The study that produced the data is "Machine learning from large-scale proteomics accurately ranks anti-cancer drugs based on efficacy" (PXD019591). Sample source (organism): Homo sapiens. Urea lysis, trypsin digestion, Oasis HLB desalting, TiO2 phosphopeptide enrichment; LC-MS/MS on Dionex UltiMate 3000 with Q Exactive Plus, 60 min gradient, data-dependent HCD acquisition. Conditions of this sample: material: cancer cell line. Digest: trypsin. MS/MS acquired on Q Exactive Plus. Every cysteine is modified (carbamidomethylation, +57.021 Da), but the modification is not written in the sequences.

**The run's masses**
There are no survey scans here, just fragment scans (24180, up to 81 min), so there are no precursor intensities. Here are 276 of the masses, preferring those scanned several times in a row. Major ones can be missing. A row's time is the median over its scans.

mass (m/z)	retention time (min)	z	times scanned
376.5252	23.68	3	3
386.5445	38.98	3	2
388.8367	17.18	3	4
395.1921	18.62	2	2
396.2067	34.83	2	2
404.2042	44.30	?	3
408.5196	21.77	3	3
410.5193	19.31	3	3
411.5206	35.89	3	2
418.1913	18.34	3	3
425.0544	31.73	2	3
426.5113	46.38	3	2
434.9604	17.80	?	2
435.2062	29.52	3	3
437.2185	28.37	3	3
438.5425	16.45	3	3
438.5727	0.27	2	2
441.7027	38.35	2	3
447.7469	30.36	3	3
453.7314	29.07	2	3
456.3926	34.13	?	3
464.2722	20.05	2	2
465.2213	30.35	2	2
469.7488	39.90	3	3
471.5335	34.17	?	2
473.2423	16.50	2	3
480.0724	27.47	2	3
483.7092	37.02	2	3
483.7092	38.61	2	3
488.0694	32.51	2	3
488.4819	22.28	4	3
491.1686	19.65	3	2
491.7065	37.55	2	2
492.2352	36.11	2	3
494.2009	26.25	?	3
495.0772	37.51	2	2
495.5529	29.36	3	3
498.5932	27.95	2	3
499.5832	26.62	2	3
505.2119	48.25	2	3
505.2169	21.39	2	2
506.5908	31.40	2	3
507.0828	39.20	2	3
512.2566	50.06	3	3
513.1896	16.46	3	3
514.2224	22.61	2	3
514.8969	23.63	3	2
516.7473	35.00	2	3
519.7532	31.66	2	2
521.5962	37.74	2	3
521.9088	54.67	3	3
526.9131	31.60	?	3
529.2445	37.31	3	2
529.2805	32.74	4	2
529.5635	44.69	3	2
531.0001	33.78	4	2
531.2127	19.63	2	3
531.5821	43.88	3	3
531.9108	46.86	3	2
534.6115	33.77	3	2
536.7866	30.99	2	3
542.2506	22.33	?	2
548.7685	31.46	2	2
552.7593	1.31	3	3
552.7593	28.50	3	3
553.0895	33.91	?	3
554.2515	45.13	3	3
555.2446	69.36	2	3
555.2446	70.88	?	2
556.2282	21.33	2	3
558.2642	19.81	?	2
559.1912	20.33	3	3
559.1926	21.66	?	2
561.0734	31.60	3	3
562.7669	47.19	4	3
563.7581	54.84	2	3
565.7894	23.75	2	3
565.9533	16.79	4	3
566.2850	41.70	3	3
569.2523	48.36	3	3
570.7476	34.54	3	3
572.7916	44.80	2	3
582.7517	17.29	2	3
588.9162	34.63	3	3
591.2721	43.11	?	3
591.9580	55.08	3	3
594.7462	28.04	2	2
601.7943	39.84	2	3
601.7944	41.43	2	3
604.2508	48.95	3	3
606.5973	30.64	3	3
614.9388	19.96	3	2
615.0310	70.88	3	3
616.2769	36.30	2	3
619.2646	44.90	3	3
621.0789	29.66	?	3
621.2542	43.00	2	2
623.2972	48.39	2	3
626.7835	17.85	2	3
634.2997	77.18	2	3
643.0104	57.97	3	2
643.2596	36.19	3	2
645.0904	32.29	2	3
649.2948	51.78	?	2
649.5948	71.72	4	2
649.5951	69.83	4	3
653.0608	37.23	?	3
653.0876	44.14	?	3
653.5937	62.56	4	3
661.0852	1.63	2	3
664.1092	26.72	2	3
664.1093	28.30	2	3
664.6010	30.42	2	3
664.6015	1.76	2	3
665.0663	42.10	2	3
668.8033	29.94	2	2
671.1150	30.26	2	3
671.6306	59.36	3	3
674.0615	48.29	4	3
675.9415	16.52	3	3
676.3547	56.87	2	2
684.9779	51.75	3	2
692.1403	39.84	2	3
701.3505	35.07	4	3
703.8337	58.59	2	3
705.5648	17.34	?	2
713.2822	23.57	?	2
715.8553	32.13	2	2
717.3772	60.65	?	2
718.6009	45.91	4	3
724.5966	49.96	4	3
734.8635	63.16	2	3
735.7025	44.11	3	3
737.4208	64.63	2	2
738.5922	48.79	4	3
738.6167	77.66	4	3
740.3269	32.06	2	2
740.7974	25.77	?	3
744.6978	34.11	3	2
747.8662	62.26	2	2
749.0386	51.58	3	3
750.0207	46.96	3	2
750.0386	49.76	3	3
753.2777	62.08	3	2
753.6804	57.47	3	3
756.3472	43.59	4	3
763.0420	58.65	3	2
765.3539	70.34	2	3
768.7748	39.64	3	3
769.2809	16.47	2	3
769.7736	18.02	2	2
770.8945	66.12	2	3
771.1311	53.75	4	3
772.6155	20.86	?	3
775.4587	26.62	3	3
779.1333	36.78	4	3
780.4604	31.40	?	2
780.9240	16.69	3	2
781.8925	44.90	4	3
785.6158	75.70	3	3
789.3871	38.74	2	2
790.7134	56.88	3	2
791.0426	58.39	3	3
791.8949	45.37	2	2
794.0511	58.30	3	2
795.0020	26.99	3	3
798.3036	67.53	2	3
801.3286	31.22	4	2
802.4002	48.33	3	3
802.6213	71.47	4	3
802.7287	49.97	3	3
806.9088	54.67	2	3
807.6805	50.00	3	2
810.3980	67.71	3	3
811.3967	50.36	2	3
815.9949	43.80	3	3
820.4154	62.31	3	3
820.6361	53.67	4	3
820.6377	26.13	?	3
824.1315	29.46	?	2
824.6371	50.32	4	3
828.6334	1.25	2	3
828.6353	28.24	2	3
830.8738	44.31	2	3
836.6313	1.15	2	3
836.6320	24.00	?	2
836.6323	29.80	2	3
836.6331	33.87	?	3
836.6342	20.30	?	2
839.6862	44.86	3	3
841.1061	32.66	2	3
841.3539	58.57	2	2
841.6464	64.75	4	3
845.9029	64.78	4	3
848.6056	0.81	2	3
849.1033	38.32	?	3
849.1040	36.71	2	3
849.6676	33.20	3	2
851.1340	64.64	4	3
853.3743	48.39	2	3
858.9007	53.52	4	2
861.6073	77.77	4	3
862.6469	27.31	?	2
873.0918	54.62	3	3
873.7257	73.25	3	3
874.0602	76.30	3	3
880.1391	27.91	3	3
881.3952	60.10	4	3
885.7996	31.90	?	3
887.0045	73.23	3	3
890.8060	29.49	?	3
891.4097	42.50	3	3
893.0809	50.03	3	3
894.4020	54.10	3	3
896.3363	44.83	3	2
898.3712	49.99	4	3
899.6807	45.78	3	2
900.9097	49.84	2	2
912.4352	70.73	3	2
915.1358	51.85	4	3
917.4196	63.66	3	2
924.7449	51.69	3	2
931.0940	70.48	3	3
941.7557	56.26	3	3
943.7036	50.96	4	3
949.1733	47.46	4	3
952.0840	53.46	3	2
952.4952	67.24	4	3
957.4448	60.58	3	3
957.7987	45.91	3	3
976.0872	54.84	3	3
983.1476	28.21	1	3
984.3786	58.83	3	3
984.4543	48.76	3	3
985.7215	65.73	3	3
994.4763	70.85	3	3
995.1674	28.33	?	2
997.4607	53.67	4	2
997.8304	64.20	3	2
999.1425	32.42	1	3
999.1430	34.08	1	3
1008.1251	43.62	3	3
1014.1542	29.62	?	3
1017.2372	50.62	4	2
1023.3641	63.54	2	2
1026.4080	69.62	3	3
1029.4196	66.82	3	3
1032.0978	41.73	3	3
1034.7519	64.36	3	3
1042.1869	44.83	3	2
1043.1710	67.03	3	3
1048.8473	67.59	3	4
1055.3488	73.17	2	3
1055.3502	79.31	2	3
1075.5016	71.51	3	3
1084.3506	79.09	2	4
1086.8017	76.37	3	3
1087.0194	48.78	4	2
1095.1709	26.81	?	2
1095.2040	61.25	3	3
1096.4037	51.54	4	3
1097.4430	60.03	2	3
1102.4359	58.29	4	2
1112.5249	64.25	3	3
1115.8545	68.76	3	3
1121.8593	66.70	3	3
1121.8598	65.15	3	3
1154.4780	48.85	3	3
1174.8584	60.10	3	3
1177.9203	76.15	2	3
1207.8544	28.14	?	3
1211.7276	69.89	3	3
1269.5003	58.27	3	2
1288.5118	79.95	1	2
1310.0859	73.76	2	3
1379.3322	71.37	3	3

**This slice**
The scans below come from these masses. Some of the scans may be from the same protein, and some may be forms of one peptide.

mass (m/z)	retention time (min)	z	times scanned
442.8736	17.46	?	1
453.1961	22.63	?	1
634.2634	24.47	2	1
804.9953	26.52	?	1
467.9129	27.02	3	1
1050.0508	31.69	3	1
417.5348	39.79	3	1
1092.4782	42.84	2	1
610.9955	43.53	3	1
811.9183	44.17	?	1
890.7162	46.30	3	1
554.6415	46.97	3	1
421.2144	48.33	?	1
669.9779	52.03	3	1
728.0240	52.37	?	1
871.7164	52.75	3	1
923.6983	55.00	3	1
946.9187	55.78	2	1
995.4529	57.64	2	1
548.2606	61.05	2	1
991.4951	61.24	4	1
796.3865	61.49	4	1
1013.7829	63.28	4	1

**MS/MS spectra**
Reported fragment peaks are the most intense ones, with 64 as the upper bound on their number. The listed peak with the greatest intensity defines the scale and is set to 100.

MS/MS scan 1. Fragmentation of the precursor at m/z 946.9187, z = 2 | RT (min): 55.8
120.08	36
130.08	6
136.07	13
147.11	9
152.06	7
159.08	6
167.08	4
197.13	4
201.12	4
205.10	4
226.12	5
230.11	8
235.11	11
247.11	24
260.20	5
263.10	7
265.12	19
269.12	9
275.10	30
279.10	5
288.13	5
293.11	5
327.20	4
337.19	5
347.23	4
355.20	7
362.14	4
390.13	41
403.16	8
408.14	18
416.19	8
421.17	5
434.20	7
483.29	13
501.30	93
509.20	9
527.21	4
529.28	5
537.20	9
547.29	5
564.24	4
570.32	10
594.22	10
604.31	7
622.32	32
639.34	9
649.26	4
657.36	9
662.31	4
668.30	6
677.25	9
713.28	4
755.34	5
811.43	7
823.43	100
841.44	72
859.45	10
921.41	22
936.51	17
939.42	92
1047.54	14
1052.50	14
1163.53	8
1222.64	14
Peak annotations:
- y1, 147.11
- y2, 260.20
- y3, 347.23
- y5, 501.30
- y6, 668.30
- y7, 755.34
- y9, 939.42
- y10, 1052.50
- b2, 293.11
- b3, 408.14
- b6, 713.28
- y1-NH3, 130.08
- y5-H2O, 483.29
- y6-H3PO4, 570.32
- y7-H3PO4, 657.36
- y9-H3PO4, 841.44
- y9-H2O, 921.41
- y11-NH3, 1163.53
- b2-H2O, 275.10
- b3-H2O, 390.13
- b4-H2O, 537.20
- b5-H2O, 594.22
- a2, 265.12
- internal-GT, 159.08
- internal-SL, 201.12
- internal-FG, 205.10
- internal-TQ, 230.11
- internal-DF-CO, 235.11
- internal-DF, 263.10
- internal-YD, 279.10
- internal-PGSL, 355.20
- internal-DFGT, 421.17
- internal-FGTQ, 434.20
- immonium F, 120.08
Suggested sequence: EYDFGTQLPSSS[Phospho]PGSLK
Est. probability: 0.98

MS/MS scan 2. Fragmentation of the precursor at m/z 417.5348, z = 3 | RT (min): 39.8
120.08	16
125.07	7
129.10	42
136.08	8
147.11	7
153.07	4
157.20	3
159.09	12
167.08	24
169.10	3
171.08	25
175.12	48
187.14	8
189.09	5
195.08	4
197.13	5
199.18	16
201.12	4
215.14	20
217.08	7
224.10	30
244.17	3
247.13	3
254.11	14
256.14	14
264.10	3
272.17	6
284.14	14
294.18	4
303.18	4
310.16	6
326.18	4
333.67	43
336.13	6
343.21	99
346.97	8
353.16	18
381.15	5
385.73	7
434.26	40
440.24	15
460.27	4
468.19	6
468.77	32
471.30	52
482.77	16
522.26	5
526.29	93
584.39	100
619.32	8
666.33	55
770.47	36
Peak annotations:
- y1, 175.12
- y3, 343.21
- y4, 471.30
- y5, 584.39
- y6, 770.47
- y6++, 385.73
- y7++, 434.26
- b2, 217.08
- y3-NH3, 326.18
- y8-H3PO4++, 468.77
- y9-H3PO4++, 526.29
- a2, 189.09
- internal-PA, 169.10
- internal-PW-CO, 256.14
- internal-PW, 284.14
- immonium W, 159.09
Suggested sequence: TDS[Phospho]PWIKPAR
Est. probability: 0.99

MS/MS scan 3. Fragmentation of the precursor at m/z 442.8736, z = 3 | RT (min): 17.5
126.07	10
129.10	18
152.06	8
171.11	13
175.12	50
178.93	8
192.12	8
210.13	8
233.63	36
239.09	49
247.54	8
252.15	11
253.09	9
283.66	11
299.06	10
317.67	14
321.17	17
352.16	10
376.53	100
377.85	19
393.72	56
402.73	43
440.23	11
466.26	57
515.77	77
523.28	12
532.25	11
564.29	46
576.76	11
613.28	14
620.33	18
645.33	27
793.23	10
Peak annotations:
- y1, 175.12
- y4, 466.26
- y4++, 233.63
- y5, 523.28
- y6, 620.33
- y11++, 613.28
- b11++, 576.76
- y10-H3PO4++, 515.77
- y11-H3PO4++, 564.29
- a2, 171.11
Suggested sequence: TPGRQS[Phospho]PGPGHR
Est. probability: 0.99

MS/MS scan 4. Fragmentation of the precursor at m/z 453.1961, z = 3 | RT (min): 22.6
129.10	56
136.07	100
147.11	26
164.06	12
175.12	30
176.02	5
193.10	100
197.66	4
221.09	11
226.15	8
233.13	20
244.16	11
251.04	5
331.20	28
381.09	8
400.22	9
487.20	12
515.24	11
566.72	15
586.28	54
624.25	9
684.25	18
Peak annotations:
- y1, 147.11
- y2, 244.16
- y3, 487.20
- y4, 624.25
- y8++, 566.72
- b2, 226.15
- y1-H2O, 129.10
Suggested sequence: KPYCNAHY[Phospho]PK
Est. probability: 0.90

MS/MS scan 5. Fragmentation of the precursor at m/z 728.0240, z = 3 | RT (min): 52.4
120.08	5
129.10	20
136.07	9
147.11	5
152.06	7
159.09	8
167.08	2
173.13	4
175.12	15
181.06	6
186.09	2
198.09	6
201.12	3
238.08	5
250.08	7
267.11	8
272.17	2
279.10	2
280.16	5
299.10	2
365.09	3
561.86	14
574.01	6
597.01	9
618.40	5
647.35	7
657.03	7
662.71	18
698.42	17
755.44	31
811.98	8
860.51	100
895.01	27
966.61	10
Peak annotations:
- y1, 175.12
- y9, 966.61
- y10++, 561.86
- y11++, 618.40
- y12++, 698.42
- y13++, 755.44
- y14++, 811.98
- y15++, 860.51
- y15+++, 574.01
- y16-H3PO4++, 895.01
- b2-H3PO4, 198.09
- b3-H3PO4, 365.09
Suggested sequence: S[Phospho]QS[Phospho]PINCIRPSVLGPLKR
Est. probability: 0.99

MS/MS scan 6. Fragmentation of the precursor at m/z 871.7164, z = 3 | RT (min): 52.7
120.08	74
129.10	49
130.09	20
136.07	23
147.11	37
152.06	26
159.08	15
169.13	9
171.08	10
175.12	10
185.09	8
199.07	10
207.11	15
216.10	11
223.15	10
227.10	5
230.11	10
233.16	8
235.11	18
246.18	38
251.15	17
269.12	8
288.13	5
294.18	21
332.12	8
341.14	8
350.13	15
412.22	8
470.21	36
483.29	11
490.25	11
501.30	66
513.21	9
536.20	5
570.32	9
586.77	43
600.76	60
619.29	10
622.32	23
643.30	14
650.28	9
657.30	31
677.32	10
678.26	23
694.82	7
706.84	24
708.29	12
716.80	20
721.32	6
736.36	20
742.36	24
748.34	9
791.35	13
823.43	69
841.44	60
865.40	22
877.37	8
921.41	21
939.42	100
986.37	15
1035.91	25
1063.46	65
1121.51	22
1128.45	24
Against scan 1, this peptide measures about 720.30 Da heavier. Shared peaks include that scan's y1, y5 and y9. Moved by the same mass: that scan's b3 to 1128.45 (b10 here).
Peak annotations:
- y1, 147.11
- y5, 501.30
- y9, 939.42
- y9++, 470.21
- b2, 235.11
- b3, 350.13
- b5, 536.20
- b7, 721.32
- b10, 1128.45
- y1-H2O, 129.10
- y1-NH3, 130.09
- y5-H2O, 483.29
- y6-H3PO4, 570.32
- y9-H3PO4, 841.44
- y9-H2O, 921.41
- b3-H2O, 332.12
- b13-H2O++, 708.29
- a2, 207.11
- immonium F, 120.08
Suggested sequence: FSDADGKEYDFGTQLPSSS[Phospho]PGSLK
Est. probability: 0.85

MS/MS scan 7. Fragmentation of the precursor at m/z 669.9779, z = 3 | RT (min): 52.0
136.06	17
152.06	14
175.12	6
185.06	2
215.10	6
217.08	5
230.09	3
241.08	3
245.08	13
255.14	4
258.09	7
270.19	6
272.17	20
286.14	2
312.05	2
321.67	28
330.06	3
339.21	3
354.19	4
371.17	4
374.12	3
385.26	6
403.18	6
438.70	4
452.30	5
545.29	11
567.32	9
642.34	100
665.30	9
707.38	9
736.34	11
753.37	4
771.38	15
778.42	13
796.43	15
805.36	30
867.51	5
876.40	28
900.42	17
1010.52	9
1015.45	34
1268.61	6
Peak annotations:
- y1, 175.12
- y2, 272.17
- y3, 385.26
- y4, 545.29
- y5, 642.34
- y5++, 321.67
- y6, 771.38
- y7, 900.42
- y8, 1015.45
- b2, 270.19
- b5, 665.30
- b6, 736.34
- y2-NH3, 255.14
- y6-H2O, 753.37
- b3-H3PO4, 339.21
- b4-H3PO4, 452.30
- b5-H3PO4, 567.32
- b7-H2O, 805.36
- b7-H2O++, 403.18
- b8-H3PO4, 796.43
- b8-H2O, 876.40
- b8-H2O++, 438.70
- b10-H3PO4, 1010.52
- b12-H3PO4, 1268.61
- internal-VD, 215.10
- internal-DE-CO, 217.08
- internal-PC-CO, 230.09
- internal-DE, 245.08
- internal-PC, 258.09
- internal-AVD, 286.14
- internal-PCL, 371.17
- internal-DEE, 374.12
Suggested sequence: RLS[Phospho]LDASAVDEEPCLPR
Est. probability: 0.99

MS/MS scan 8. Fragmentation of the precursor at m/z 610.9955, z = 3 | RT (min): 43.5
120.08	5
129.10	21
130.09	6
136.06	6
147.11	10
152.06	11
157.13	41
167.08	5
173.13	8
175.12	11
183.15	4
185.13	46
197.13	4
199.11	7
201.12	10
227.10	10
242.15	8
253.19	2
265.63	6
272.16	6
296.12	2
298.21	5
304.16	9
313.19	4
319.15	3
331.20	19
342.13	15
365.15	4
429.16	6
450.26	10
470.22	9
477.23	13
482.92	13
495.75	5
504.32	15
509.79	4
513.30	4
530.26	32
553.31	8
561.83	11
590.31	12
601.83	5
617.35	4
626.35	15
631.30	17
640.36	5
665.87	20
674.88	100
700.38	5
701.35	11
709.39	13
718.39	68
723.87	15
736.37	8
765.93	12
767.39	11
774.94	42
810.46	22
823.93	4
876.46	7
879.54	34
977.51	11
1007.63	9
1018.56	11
Peak annotations:
- y1, 147.11
- y3, 331.20
- y8, 977.51
- y9++, 553.31
- y12++, 723.87
- y14++, 823.93
- b2, 185.13
- b3, 298.21
- y1-H2O, 129.10
- y1-NH3, 130.09
- y3-H2O, 313.19
- y5-H3PO4, 513.30
- y8-H3PO4, 879.54
- y9-H3PO4, 1007.63
- y9-H3PO4++, 504.32
- y10-H3PO4++, 561.83
- y11-H3PO4++, 626.35
- y12-H3PO4++, 674.88
- y13-H3PO4++, 718.39
- y14-H3PO4++, 774.94
- y15-H3PO4++, 810.46
- a2, 157.13
- internal-LS-CO, 173.13
- internal-PE-CO, 199.11
- internal-LS, 201.12
- internal-PE, 227.10
- internal-ALS, 272.16
- internal-PED, 342.13
- internal-SPED, 429.16
- internal-PEDK, 470.22
Suggested sequence: LALSPEDKPIRLS[Phospho]PSK
Est. probability: 0.98

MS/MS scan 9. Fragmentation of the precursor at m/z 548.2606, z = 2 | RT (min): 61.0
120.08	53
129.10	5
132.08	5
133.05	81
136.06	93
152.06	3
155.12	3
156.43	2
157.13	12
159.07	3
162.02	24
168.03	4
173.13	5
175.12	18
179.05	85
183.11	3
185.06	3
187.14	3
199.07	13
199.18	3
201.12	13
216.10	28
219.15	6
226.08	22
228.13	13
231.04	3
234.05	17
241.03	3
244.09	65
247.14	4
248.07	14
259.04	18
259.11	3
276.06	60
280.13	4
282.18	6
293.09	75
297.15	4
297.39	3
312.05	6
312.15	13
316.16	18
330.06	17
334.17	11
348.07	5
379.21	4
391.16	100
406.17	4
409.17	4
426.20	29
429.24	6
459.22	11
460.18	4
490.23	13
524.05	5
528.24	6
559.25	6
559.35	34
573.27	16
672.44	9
Peak annotations:
- y1, 179.05
- y2, 293.09
- y3, 406.17
- b2, 244.09
- b3, 391.16
- b4, 490.23
- y2-NH3, 276.06
- b2-H2O, 226.08
- b5-H2O, 559.25
- a2, 216.10
- internal-SL-CO, 173.13
- internal-SL-H2O, 183.11
- internal-SL, 201.12
- internal-FV-CO, 219.15
- internal-IN, 228.13
- internal-FV, 247.14
- internal-FVS-H2O, 316.16
- internal-FVS, 334.17
- immonium F, 120.08
Suggested sequence: NEFVSLINC
Est. probability: 0.99

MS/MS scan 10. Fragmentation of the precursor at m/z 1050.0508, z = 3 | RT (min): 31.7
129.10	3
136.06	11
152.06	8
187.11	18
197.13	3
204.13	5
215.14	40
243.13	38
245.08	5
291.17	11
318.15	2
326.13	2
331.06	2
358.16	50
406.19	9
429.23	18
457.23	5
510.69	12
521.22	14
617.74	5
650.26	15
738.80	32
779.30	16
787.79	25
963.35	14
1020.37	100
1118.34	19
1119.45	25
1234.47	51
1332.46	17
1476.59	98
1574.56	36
Peak annotations: none
Suggested sequence: no peptide assigned

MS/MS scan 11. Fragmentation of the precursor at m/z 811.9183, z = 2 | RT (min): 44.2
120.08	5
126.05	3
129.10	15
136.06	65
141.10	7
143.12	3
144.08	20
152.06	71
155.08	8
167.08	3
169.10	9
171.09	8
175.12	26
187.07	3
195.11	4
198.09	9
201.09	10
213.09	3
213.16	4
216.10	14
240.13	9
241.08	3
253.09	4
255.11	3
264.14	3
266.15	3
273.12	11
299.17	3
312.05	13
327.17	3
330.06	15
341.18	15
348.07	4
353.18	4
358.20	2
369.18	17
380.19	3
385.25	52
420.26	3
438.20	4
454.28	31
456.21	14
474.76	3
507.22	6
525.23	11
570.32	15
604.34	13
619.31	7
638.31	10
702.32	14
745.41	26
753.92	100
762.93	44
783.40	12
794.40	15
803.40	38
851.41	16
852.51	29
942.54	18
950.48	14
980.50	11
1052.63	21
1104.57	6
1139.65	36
Peak annotations:
- y1, 175.12
- y3, 385.25
- y7, 851.41
- y8, 950.48
- b2, 216.10
- b3, 273.12
- y4-H3PO4, 454.28
- y11-H3PO4, 1139.65
- b2-H2O, 198.09
- b3-H2O, 255.11
- b4-NH3, 369.18
- b5-NH3, 456.21
- precursor-H3PO4++, 762.93
- precursor-NH3++, 803.40
Suggested sequence: QSGLSSLVNGKS[Phospho]PIR
Est. probability: 0.99

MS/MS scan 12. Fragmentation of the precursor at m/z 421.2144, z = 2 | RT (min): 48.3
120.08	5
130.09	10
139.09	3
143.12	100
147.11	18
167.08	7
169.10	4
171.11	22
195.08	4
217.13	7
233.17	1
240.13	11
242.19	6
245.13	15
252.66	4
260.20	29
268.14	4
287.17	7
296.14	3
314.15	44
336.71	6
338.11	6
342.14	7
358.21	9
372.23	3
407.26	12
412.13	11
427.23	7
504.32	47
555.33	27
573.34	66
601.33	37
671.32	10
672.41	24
Peak annotations:
- y1, 147.11
- y2, 260.20
- y3, 407.26
- y4, 504.32
- y4++, 252.66
- y5, 671.32
- b2, 171.11
- b3, 338.11
- y1-NH3, 130.09
- y2-H2O, 242.19
- y5-H3PO4, 573.34
- y5-H3PO4++, 287.17
- y6-H3PO4, 672.41
- y6-H3PO4++, 336.71
- b3-H3PO4, 240.13
- a2, 143.12
- precursor-H3PO4++, 372.23
- internal-PF-CO, 217.13
- internal-PF, 245.13
- internal-PFL, 358.21
- internal-S[Phospho]PF, 412.13
- immonium F, 120.08
Suggested sequence: AVS[Phospho]PFLK
Est. probability: 0.99

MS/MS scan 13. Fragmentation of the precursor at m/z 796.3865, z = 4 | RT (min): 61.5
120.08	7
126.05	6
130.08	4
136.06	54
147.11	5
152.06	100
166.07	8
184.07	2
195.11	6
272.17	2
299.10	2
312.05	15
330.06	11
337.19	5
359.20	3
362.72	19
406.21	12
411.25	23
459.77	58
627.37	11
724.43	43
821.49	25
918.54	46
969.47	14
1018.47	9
Peak annotations:
- y1, 147.11
- y8, 724.43
- y8++, 362.72
- y9, 821.49
- y9++, 411.25
- y10, 918.54
- y10++, 459.77
- y1-NH3, 130.08
- b2-H3PO4, 184.07
- internal-PP, 195.11
- internal-PPAA, 337.19
Suggested sequence: NS[Phospho]PGLGSLVS[Phospho]PHGPHMPPAASIPPPPGLGGVK
Est. probability: 0.30
Other possibilities: NS[Phospho]PGLGSLVSPHGPHMPPAAS[Phospho]IPPPPGLGGVK [0.10]; NSPGLGSLVS[Phospho]PHGPHMPPAAS[Phospho]IPPPPGLGGVK [0.05]; NSPGLGS[Phospho]LVS[Phospho]PHGPHMPPAASIPPPPGLGGVK [0.05]
The peaks do not settle the modification site.

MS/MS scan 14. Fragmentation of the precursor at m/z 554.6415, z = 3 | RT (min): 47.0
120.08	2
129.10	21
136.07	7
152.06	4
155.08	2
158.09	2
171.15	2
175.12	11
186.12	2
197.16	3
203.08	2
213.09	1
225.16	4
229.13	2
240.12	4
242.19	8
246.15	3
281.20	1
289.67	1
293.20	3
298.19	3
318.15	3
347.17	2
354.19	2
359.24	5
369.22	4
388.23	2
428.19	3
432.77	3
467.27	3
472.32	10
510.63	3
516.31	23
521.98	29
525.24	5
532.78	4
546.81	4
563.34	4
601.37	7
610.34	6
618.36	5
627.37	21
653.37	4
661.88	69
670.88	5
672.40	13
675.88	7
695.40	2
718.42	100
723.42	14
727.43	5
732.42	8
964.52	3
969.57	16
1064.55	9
Peak annotations:
- y1, 175.12
- y2, 246.15
- y3, 359.24
- y4, 472.32
- y5, 601.37
- y6, 672.40
- y9, 969.57
- y10++, 563.34
- y11++, 627.37
- b2, 242.19
- b5++, 347.17
- y1-NH3, 158.09
- y2-NH3, 229.13
- y11-H2O++, 618.36
- y12-H3PO4++, 661.88
- y13-H3PO4++, 718.42
- b2-NH3, 225.16
- b5-H3PO4++, 298.19
- b10-H3PO4++, 546.81
- b13-H3PO4++, 695.40
- precursor-H3PO4+++, 521.98
Suggested sequence: KLS[Phospho]QRPTVAELLAR
Est. probability: 0.99

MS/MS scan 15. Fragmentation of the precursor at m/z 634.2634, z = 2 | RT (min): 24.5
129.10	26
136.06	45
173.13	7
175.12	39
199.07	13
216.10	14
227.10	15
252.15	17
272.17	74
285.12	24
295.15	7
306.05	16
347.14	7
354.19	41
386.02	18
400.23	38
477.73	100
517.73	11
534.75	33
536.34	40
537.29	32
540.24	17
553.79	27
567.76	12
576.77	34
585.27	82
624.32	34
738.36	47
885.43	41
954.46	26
Peak annotations:
- y1, 175.12
- y2, 272.17
- y3, 400.23
- y4, 537.29
- y5, 624.32
- y6, 738.36
- y7, 885.43
- b2, 216.10
- y8-H3PO4, 954.46
- y8-H3PO4++, 477.73
- y9-H3PO4++, 534.75
- b2-NH3, 199.07
- b3-H3PO4, 285.12
- precursor-H3PO4++, 585.27
Suggested sequence: TNS[Phospho]FNSHQPR
Est. probability: 0.99

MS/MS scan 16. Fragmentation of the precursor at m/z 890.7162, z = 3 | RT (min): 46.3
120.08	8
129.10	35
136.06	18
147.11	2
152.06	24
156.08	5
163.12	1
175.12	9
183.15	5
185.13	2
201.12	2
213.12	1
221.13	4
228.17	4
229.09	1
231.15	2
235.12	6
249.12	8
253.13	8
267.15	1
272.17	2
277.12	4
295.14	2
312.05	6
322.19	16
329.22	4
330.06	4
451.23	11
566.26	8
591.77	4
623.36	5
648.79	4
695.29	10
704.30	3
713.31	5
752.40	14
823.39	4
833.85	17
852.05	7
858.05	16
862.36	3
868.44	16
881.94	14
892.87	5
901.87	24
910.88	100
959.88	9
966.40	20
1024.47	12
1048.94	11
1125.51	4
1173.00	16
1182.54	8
Peak annotations:
- y1, 175.12
- y2, 322.19
- y3, 451.23
- y4, 566.26
- y5, 695.29
- y6, 823.39
- y8, 1024.47
- y9, 1125.51
- y10, 1182.54
- y10++, 591.77
- y11++, 648.79
- y12++, 713.31
- y17++, 959.88
- b2, 228.17
- b3, 329.22
- b5, 623.36
- b6, 752.40
- y12-H2O++, 704.30
- y15-H3PO4++, 833.85
- y16-H3PO4++, 862.36
- y17-H3PO4++, 910.88
- y19-H3PO4++, 1048.94
- y21-H3PO4++, 1173.00
- precursor-H3PO4+++, 858.05
- internal-VT, 201.12
- internal-TF-CO, 221.13
- internal-TF, 249.12
- internal-FF-CO, 267.15
- internal-FE, 277.12
- internal-FF, 295.14
- immonium F, 120.08
Suggested sequence: KVTFFEPGS[Phospho]GDENGTSNKEDEFR
Est. probability: 0.99

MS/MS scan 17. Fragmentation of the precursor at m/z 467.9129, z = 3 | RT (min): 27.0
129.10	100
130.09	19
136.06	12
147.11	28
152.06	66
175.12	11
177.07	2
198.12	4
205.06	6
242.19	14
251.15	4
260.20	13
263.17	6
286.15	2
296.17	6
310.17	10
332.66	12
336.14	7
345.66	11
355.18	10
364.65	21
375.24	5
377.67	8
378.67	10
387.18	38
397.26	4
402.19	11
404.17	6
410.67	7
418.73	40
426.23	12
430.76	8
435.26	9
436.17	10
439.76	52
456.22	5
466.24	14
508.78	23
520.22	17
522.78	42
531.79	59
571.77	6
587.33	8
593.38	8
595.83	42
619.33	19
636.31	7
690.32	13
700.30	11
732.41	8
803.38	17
Peak annotations:
- y1, 147.11
- y2, 260.20
- y3, 397.26
- y5, 593.38
- y6++, 375.24
- y7++, 439.76
- b2, 242.19
- b9++, 571.77
- y1-H2O, 129.10
- y1-NH3, 130.09
- y7-H2O++, 430.76
- y9-H3PO4++, 531.79
- y10-H3PO4++, 595.83
- y10-NH3++, 636.31
- b4-H3PO4, 426.23
- b9-H3PO4++, 522.78
- precursor-H3PO4+++, 435.26
Suggested sequence: LKS[Phospho]DERPVHIK
Est. probability: 0.99

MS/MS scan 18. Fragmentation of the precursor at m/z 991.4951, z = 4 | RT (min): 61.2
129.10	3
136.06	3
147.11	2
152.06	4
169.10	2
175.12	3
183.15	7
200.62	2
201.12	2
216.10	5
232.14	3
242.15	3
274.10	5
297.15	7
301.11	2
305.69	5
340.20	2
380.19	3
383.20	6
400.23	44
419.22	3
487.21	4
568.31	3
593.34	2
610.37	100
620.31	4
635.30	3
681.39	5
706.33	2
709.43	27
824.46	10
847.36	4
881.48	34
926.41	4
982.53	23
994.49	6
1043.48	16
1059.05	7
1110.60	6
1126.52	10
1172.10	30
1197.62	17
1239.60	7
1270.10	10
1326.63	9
Peak annotations:
- y1, 175.12
- y2, 232.14
- y4, 400.23
- y4++, 200.62
- y6, 610.37
- y6++, 305.69
- y7, 709.43
- y8, 824.46
- y9, 881.48
- y10, 982.53
- y12, 1197.62
- b2++, 129.10
- b7, 926.41
- b9, 1126.52
- b10, 1239.60
- b10++, 620.31
- b17++, 1043.48
- y4-NH3, 383.20
- y6-NH3, 593.34
- internal-PA, 169.10
- internal-TV, 201.12
- internal-SQ, 216.10
- internal-IQ, 242.15
- internal-TGD, 274.10
- internal-PAQ, 297.15
- internal-PAQTGL, 568.31
Suggested sequence: KKS[Phospho]MEELTVIQCTSQELPAQTGLLSQTGDVPLPAGR
Est. probability: 0.80
Other possibilities: KKSMEELT[Phospho]VIQCTSQELPAQTGLLSQTGDVPLPAGR [0.05]
The peaks do not settle the modification site.

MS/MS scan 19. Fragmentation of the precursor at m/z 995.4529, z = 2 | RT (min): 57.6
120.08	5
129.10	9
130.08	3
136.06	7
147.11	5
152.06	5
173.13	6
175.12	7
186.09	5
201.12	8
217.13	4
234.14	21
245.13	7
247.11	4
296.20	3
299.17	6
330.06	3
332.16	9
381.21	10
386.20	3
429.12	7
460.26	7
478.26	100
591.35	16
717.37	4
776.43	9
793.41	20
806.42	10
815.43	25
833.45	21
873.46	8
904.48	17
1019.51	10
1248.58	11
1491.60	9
Peak annotations:
- y1, 147.11
- y2, 234.14
- y3, 381.21
- y4, 478.26
- y5, 591.35
- y7, 776.43
- y8, 833.45
- y9, 904.48
- y10, 1019.51
- y12, 1248.58
- y13, 1491.60
- b2, 201.12
- y1-H2O, 129.10
- y1-NH3, 130.08
- y4-H2O, 460.26
- b3-H2O, 296.20
- a2, 173.13
- internal-GQ, 186.09
- internal-PF-CO, 217.13
- internal-PF, 245.13
- internal-LGQ, 299.17
- internal-PFS, 332.16
- internal-SLGQ, 386.20
- internal-GQY[Phospho], 429.12
- immonium F, 120.08
Suggested sequence: LSLGQY[Phospho]DNDAGGQLPFSK
Est. probability: 0.98

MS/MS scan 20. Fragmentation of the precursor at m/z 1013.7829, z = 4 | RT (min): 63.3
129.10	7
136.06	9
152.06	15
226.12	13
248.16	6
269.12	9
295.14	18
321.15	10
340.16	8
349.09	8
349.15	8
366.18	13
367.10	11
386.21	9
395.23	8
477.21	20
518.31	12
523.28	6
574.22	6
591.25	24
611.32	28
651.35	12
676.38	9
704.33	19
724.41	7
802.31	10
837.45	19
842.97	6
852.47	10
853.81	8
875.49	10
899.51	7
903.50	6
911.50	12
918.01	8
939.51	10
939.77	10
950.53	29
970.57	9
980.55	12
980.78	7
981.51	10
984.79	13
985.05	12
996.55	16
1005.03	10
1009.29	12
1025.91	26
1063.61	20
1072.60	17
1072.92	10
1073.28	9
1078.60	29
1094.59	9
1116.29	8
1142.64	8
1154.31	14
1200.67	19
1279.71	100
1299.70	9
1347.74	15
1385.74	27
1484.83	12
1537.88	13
Peak annotations:
- y2, 248.16
- y3, 395.23
- y4, 523.28
- y5, 651.35
- y7, 837.45
- y8, 950.53
- y9, 1063.61
- y10, 1200.67
- y12, 1385.74
- y13, 1484.83
- y15++, 842.97
- y16++, 911.50
- y23++, 1279.71
- y28+++, 1025.91
- y30+++, 1078.60
- y31+++, 1116.29
- y32+++, 1154.31
- b3, 367.10
- y1-H2O, 129.10
- b3-H3PO4, 269.12
- b3-H2O, 349.09
- b4-H3PO4, 366.18
- b7-NH3, 802.31
- precursor-H2O++++, 1009.29
- internal-PQ, 226.12
- internal-PQN, 340.16
- internal-PGLLH, 518.31
Suggested sequence: QAS[Phospho]PQNLGTPGLLHPQTSPLLHSLVGQHILSVQQFTK
Est. probability: 0.99

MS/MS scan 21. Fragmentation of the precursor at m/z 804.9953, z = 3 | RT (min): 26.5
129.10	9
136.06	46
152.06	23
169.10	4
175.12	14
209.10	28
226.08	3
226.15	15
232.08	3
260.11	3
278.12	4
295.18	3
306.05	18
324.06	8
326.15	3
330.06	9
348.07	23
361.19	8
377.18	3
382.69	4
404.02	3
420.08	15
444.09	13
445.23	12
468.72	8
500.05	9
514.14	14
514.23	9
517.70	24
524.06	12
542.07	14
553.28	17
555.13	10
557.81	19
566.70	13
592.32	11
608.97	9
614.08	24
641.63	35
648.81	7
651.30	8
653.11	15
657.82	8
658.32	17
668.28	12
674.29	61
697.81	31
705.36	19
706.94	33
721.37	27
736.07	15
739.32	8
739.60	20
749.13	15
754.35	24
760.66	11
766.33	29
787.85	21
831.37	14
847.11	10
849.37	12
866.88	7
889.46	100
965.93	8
Peak annotations:
- y1, 175.12
- y3, 377.18
- y4, 514.23
- y5, 651.30
- y5++, 326.15
- y6++, 382.69
- y13++, 739.32
- y14++, 787.85
- y15++, 831.37
- y16++, 866.88
- y18++, 965.93
Suggested sequence: EGES[Phospho]PTASPHSSATDDLHHSDR
Est. probability: 0.90

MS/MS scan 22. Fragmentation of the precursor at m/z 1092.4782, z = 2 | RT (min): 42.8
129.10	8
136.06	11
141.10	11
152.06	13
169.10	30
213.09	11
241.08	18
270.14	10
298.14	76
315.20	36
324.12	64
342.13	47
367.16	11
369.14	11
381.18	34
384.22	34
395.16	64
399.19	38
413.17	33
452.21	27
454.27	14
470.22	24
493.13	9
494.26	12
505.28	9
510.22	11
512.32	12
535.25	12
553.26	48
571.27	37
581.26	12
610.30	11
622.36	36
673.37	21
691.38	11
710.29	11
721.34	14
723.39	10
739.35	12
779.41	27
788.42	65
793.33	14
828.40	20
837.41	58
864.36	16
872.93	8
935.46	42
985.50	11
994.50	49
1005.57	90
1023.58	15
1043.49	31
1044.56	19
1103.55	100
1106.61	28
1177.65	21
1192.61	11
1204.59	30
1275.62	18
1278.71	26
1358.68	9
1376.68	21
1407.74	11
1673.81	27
Peak annotations:
- y3, 315.20
- y5, 610.30
- y8, 935.46
- y10, 1103.55
- y11, 1204.59
- y12, 1275.62
- y13, 1376.68
- y16, 1673.81
- y16++, 837.41
- y17++, 872.93
- y1-H2O, 129.10
- y4-H3PO4, 384.22
- y5-H3PO4, 512.32
- y10-H3PO4, 1005.57
- y11-H3PO4, 1106.61
- y12-H3PO4, 1177.65
- y13-H3PO4, 1278.71
- y13-H2O, 1358.68
- y14-H3PO4, 1407.74
- y16-H3PO4++, 788.42
- y16-H2O++, 828.40
- b2-H3PO4, 241.08
- b3-H3PO4, 342.13
- b4-H3PO4, 413.17
- b4-H2O, 493.13
- b5-H3PO4, 510.22
- b6-H3PO4, 581.26
- b7-H3PO4, 710.29
- precursor-H3PO4++, 1043.49
- internal-AP-CO, 141.10
- internal-AP, 169.10
- internal-TAP, 270.14
- internal-PAE, 298.14
- internal-ETAP, 399.19
- internal-PVEK, 454.27
- internal-PAETA, 470.22
- internal-PAPVE, 494.26
- internal-PAETAT, 571.27
- internal-PAPVEK, 622.36
Suggested sequence: [Acetyl]-S[Phospho]ETAPAETATPAPVEKS[Phospho]PAK
Est. probability: 0.80
Other possibilities: [Acetyl]-SET[Phospho]APAETATPAPVEKS[Phospho]PAK [0.20]
The peaks do not settle the modification site.

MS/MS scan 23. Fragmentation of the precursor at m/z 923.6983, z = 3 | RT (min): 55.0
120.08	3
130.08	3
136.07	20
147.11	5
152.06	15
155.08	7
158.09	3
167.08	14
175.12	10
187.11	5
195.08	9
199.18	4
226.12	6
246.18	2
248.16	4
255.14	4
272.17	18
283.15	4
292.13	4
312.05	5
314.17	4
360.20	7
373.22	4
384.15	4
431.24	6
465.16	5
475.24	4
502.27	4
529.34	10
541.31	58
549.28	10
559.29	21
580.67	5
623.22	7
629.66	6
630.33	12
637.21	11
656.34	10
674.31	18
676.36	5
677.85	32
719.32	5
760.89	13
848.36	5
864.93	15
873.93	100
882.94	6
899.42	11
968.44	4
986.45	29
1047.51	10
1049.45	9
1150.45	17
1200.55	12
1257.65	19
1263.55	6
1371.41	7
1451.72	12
Peak annotations:
- y1, 175.12
- y2, 272.17
- y3, 373.22
- y5, 541.31
- y6, 656.34
- y8, 899.42
- y9, 986.45
- y11, 1200.55
- b10++, 629.66
- b11, 1371.41
- y1-NH3, 158.09
- y2-NH3, 255.14
- y9-H2O, 968.44
- b10-H3PO4++, 580.67
- b11-H3PO4++, 637.21
- internal-VVD, 314.17
Suggested sequence: YDS[Phospho]DGDKS[Phospho]DDLVVDVSNEDPATPR
Est. probability: 0.85

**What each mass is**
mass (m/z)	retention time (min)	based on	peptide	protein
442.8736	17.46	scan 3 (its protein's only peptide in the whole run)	TPGRQS[Phospho]PGPGHR	AXIN1 (rests on one peptide)
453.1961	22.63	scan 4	KPYCNAHY[Phospho]PK	LASP1 (or a close relative)
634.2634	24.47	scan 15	TNS[Phospho]FNSHQPR	LATS2
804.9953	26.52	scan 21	EGES[Phospho]PTASPHSSATDDLHHSDR	RNF220
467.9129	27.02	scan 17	LKS[Phospho]DERPVHIK	TRIM33
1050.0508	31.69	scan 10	unknown	-
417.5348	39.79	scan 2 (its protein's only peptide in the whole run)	TDS[Phospho]PWIKPAR	EHMT1 (rests on one peptide)
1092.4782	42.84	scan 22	[Acetyl]-S[Phospho]ETAPAETATPAPVEKS[Phospho]PAK (site uncertain)	H1-5
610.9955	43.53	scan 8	LALSPEDKPIRLS[Phospho]PSK	TNRC18
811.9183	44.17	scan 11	QSGLSSLVNGKS[Phospho]PIR	TRIM33
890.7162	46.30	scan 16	KVTFFEPGS[Phospho]GDENGTSNKEDEFR	STAU1
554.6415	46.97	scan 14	KLS[Phospho]QRPTVAELLAR	PHACTR4
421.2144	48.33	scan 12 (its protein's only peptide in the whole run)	AVS[Phospho]PFLK	ARID5A (rests on one peptide)
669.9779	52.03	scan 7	RLS[Phospho]LDASAVDEEPCLPR	ARHGEF18
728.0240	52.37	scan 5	S[Phospho]QS[Phospho]PINCIRPSVLGPLKR	PABIR1
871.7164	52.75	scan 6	FSDADGKEYDFGTQLPSSS[Phospho]PGSLK	RNF220
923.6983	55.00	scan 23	YDS[Phospho]DGDKS[Phospho]DDLVVDVSNEDPATPR	TLE3
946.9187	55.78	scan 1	EYDFGTQLPSSS[Phospho]PGSLK	RNF220
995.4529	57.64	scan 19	LSLGQY[Phospho]DNDAGGQLPFSK	TNS3
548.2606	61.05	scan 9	NEFVSLINC	STAU1
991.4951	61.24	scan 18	KKS[Phospho]MEELTVIQCTSQELPAQTGLLSQTGDVPLPAGR (site uncertain)	Uncharacterized protein FLJ45252 (Q6ZSR9)
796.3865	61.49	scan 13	NS[Phospho]PGLGSLVS[Phospho]PHGPHMPPAASIPPPPGLGGVK (only a guess)	RNF214, if the peptide is right
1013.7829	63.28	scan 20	QAS[Phospho]PQNLGTPGLLHPQTSPLLHSLVGQHILSVQQFTK	CAD

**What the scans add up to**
- Scans 1, 6 and 21: 3 peptides of E3 ubiquitin-protein ligase RNF220 (RNF220, Q5VTB9). These scans cover residues 155-178 and 279-300 of its 566 residues.
- Scans 9 and 16: 2 peptides of Double-stranded RNA-binding protein Staufen homolog 1 (STAU1, O95793). These scans cover residues 382-404 and 515-523 of its 577 residues.
- Scans 11 and 17: 2 peptides of E3 ubiquitin-protein ligase TRIM33 (TRIM33, Q9UPN9). These scans cover residues 851-865 and 1117-1127 of its 1127 residues.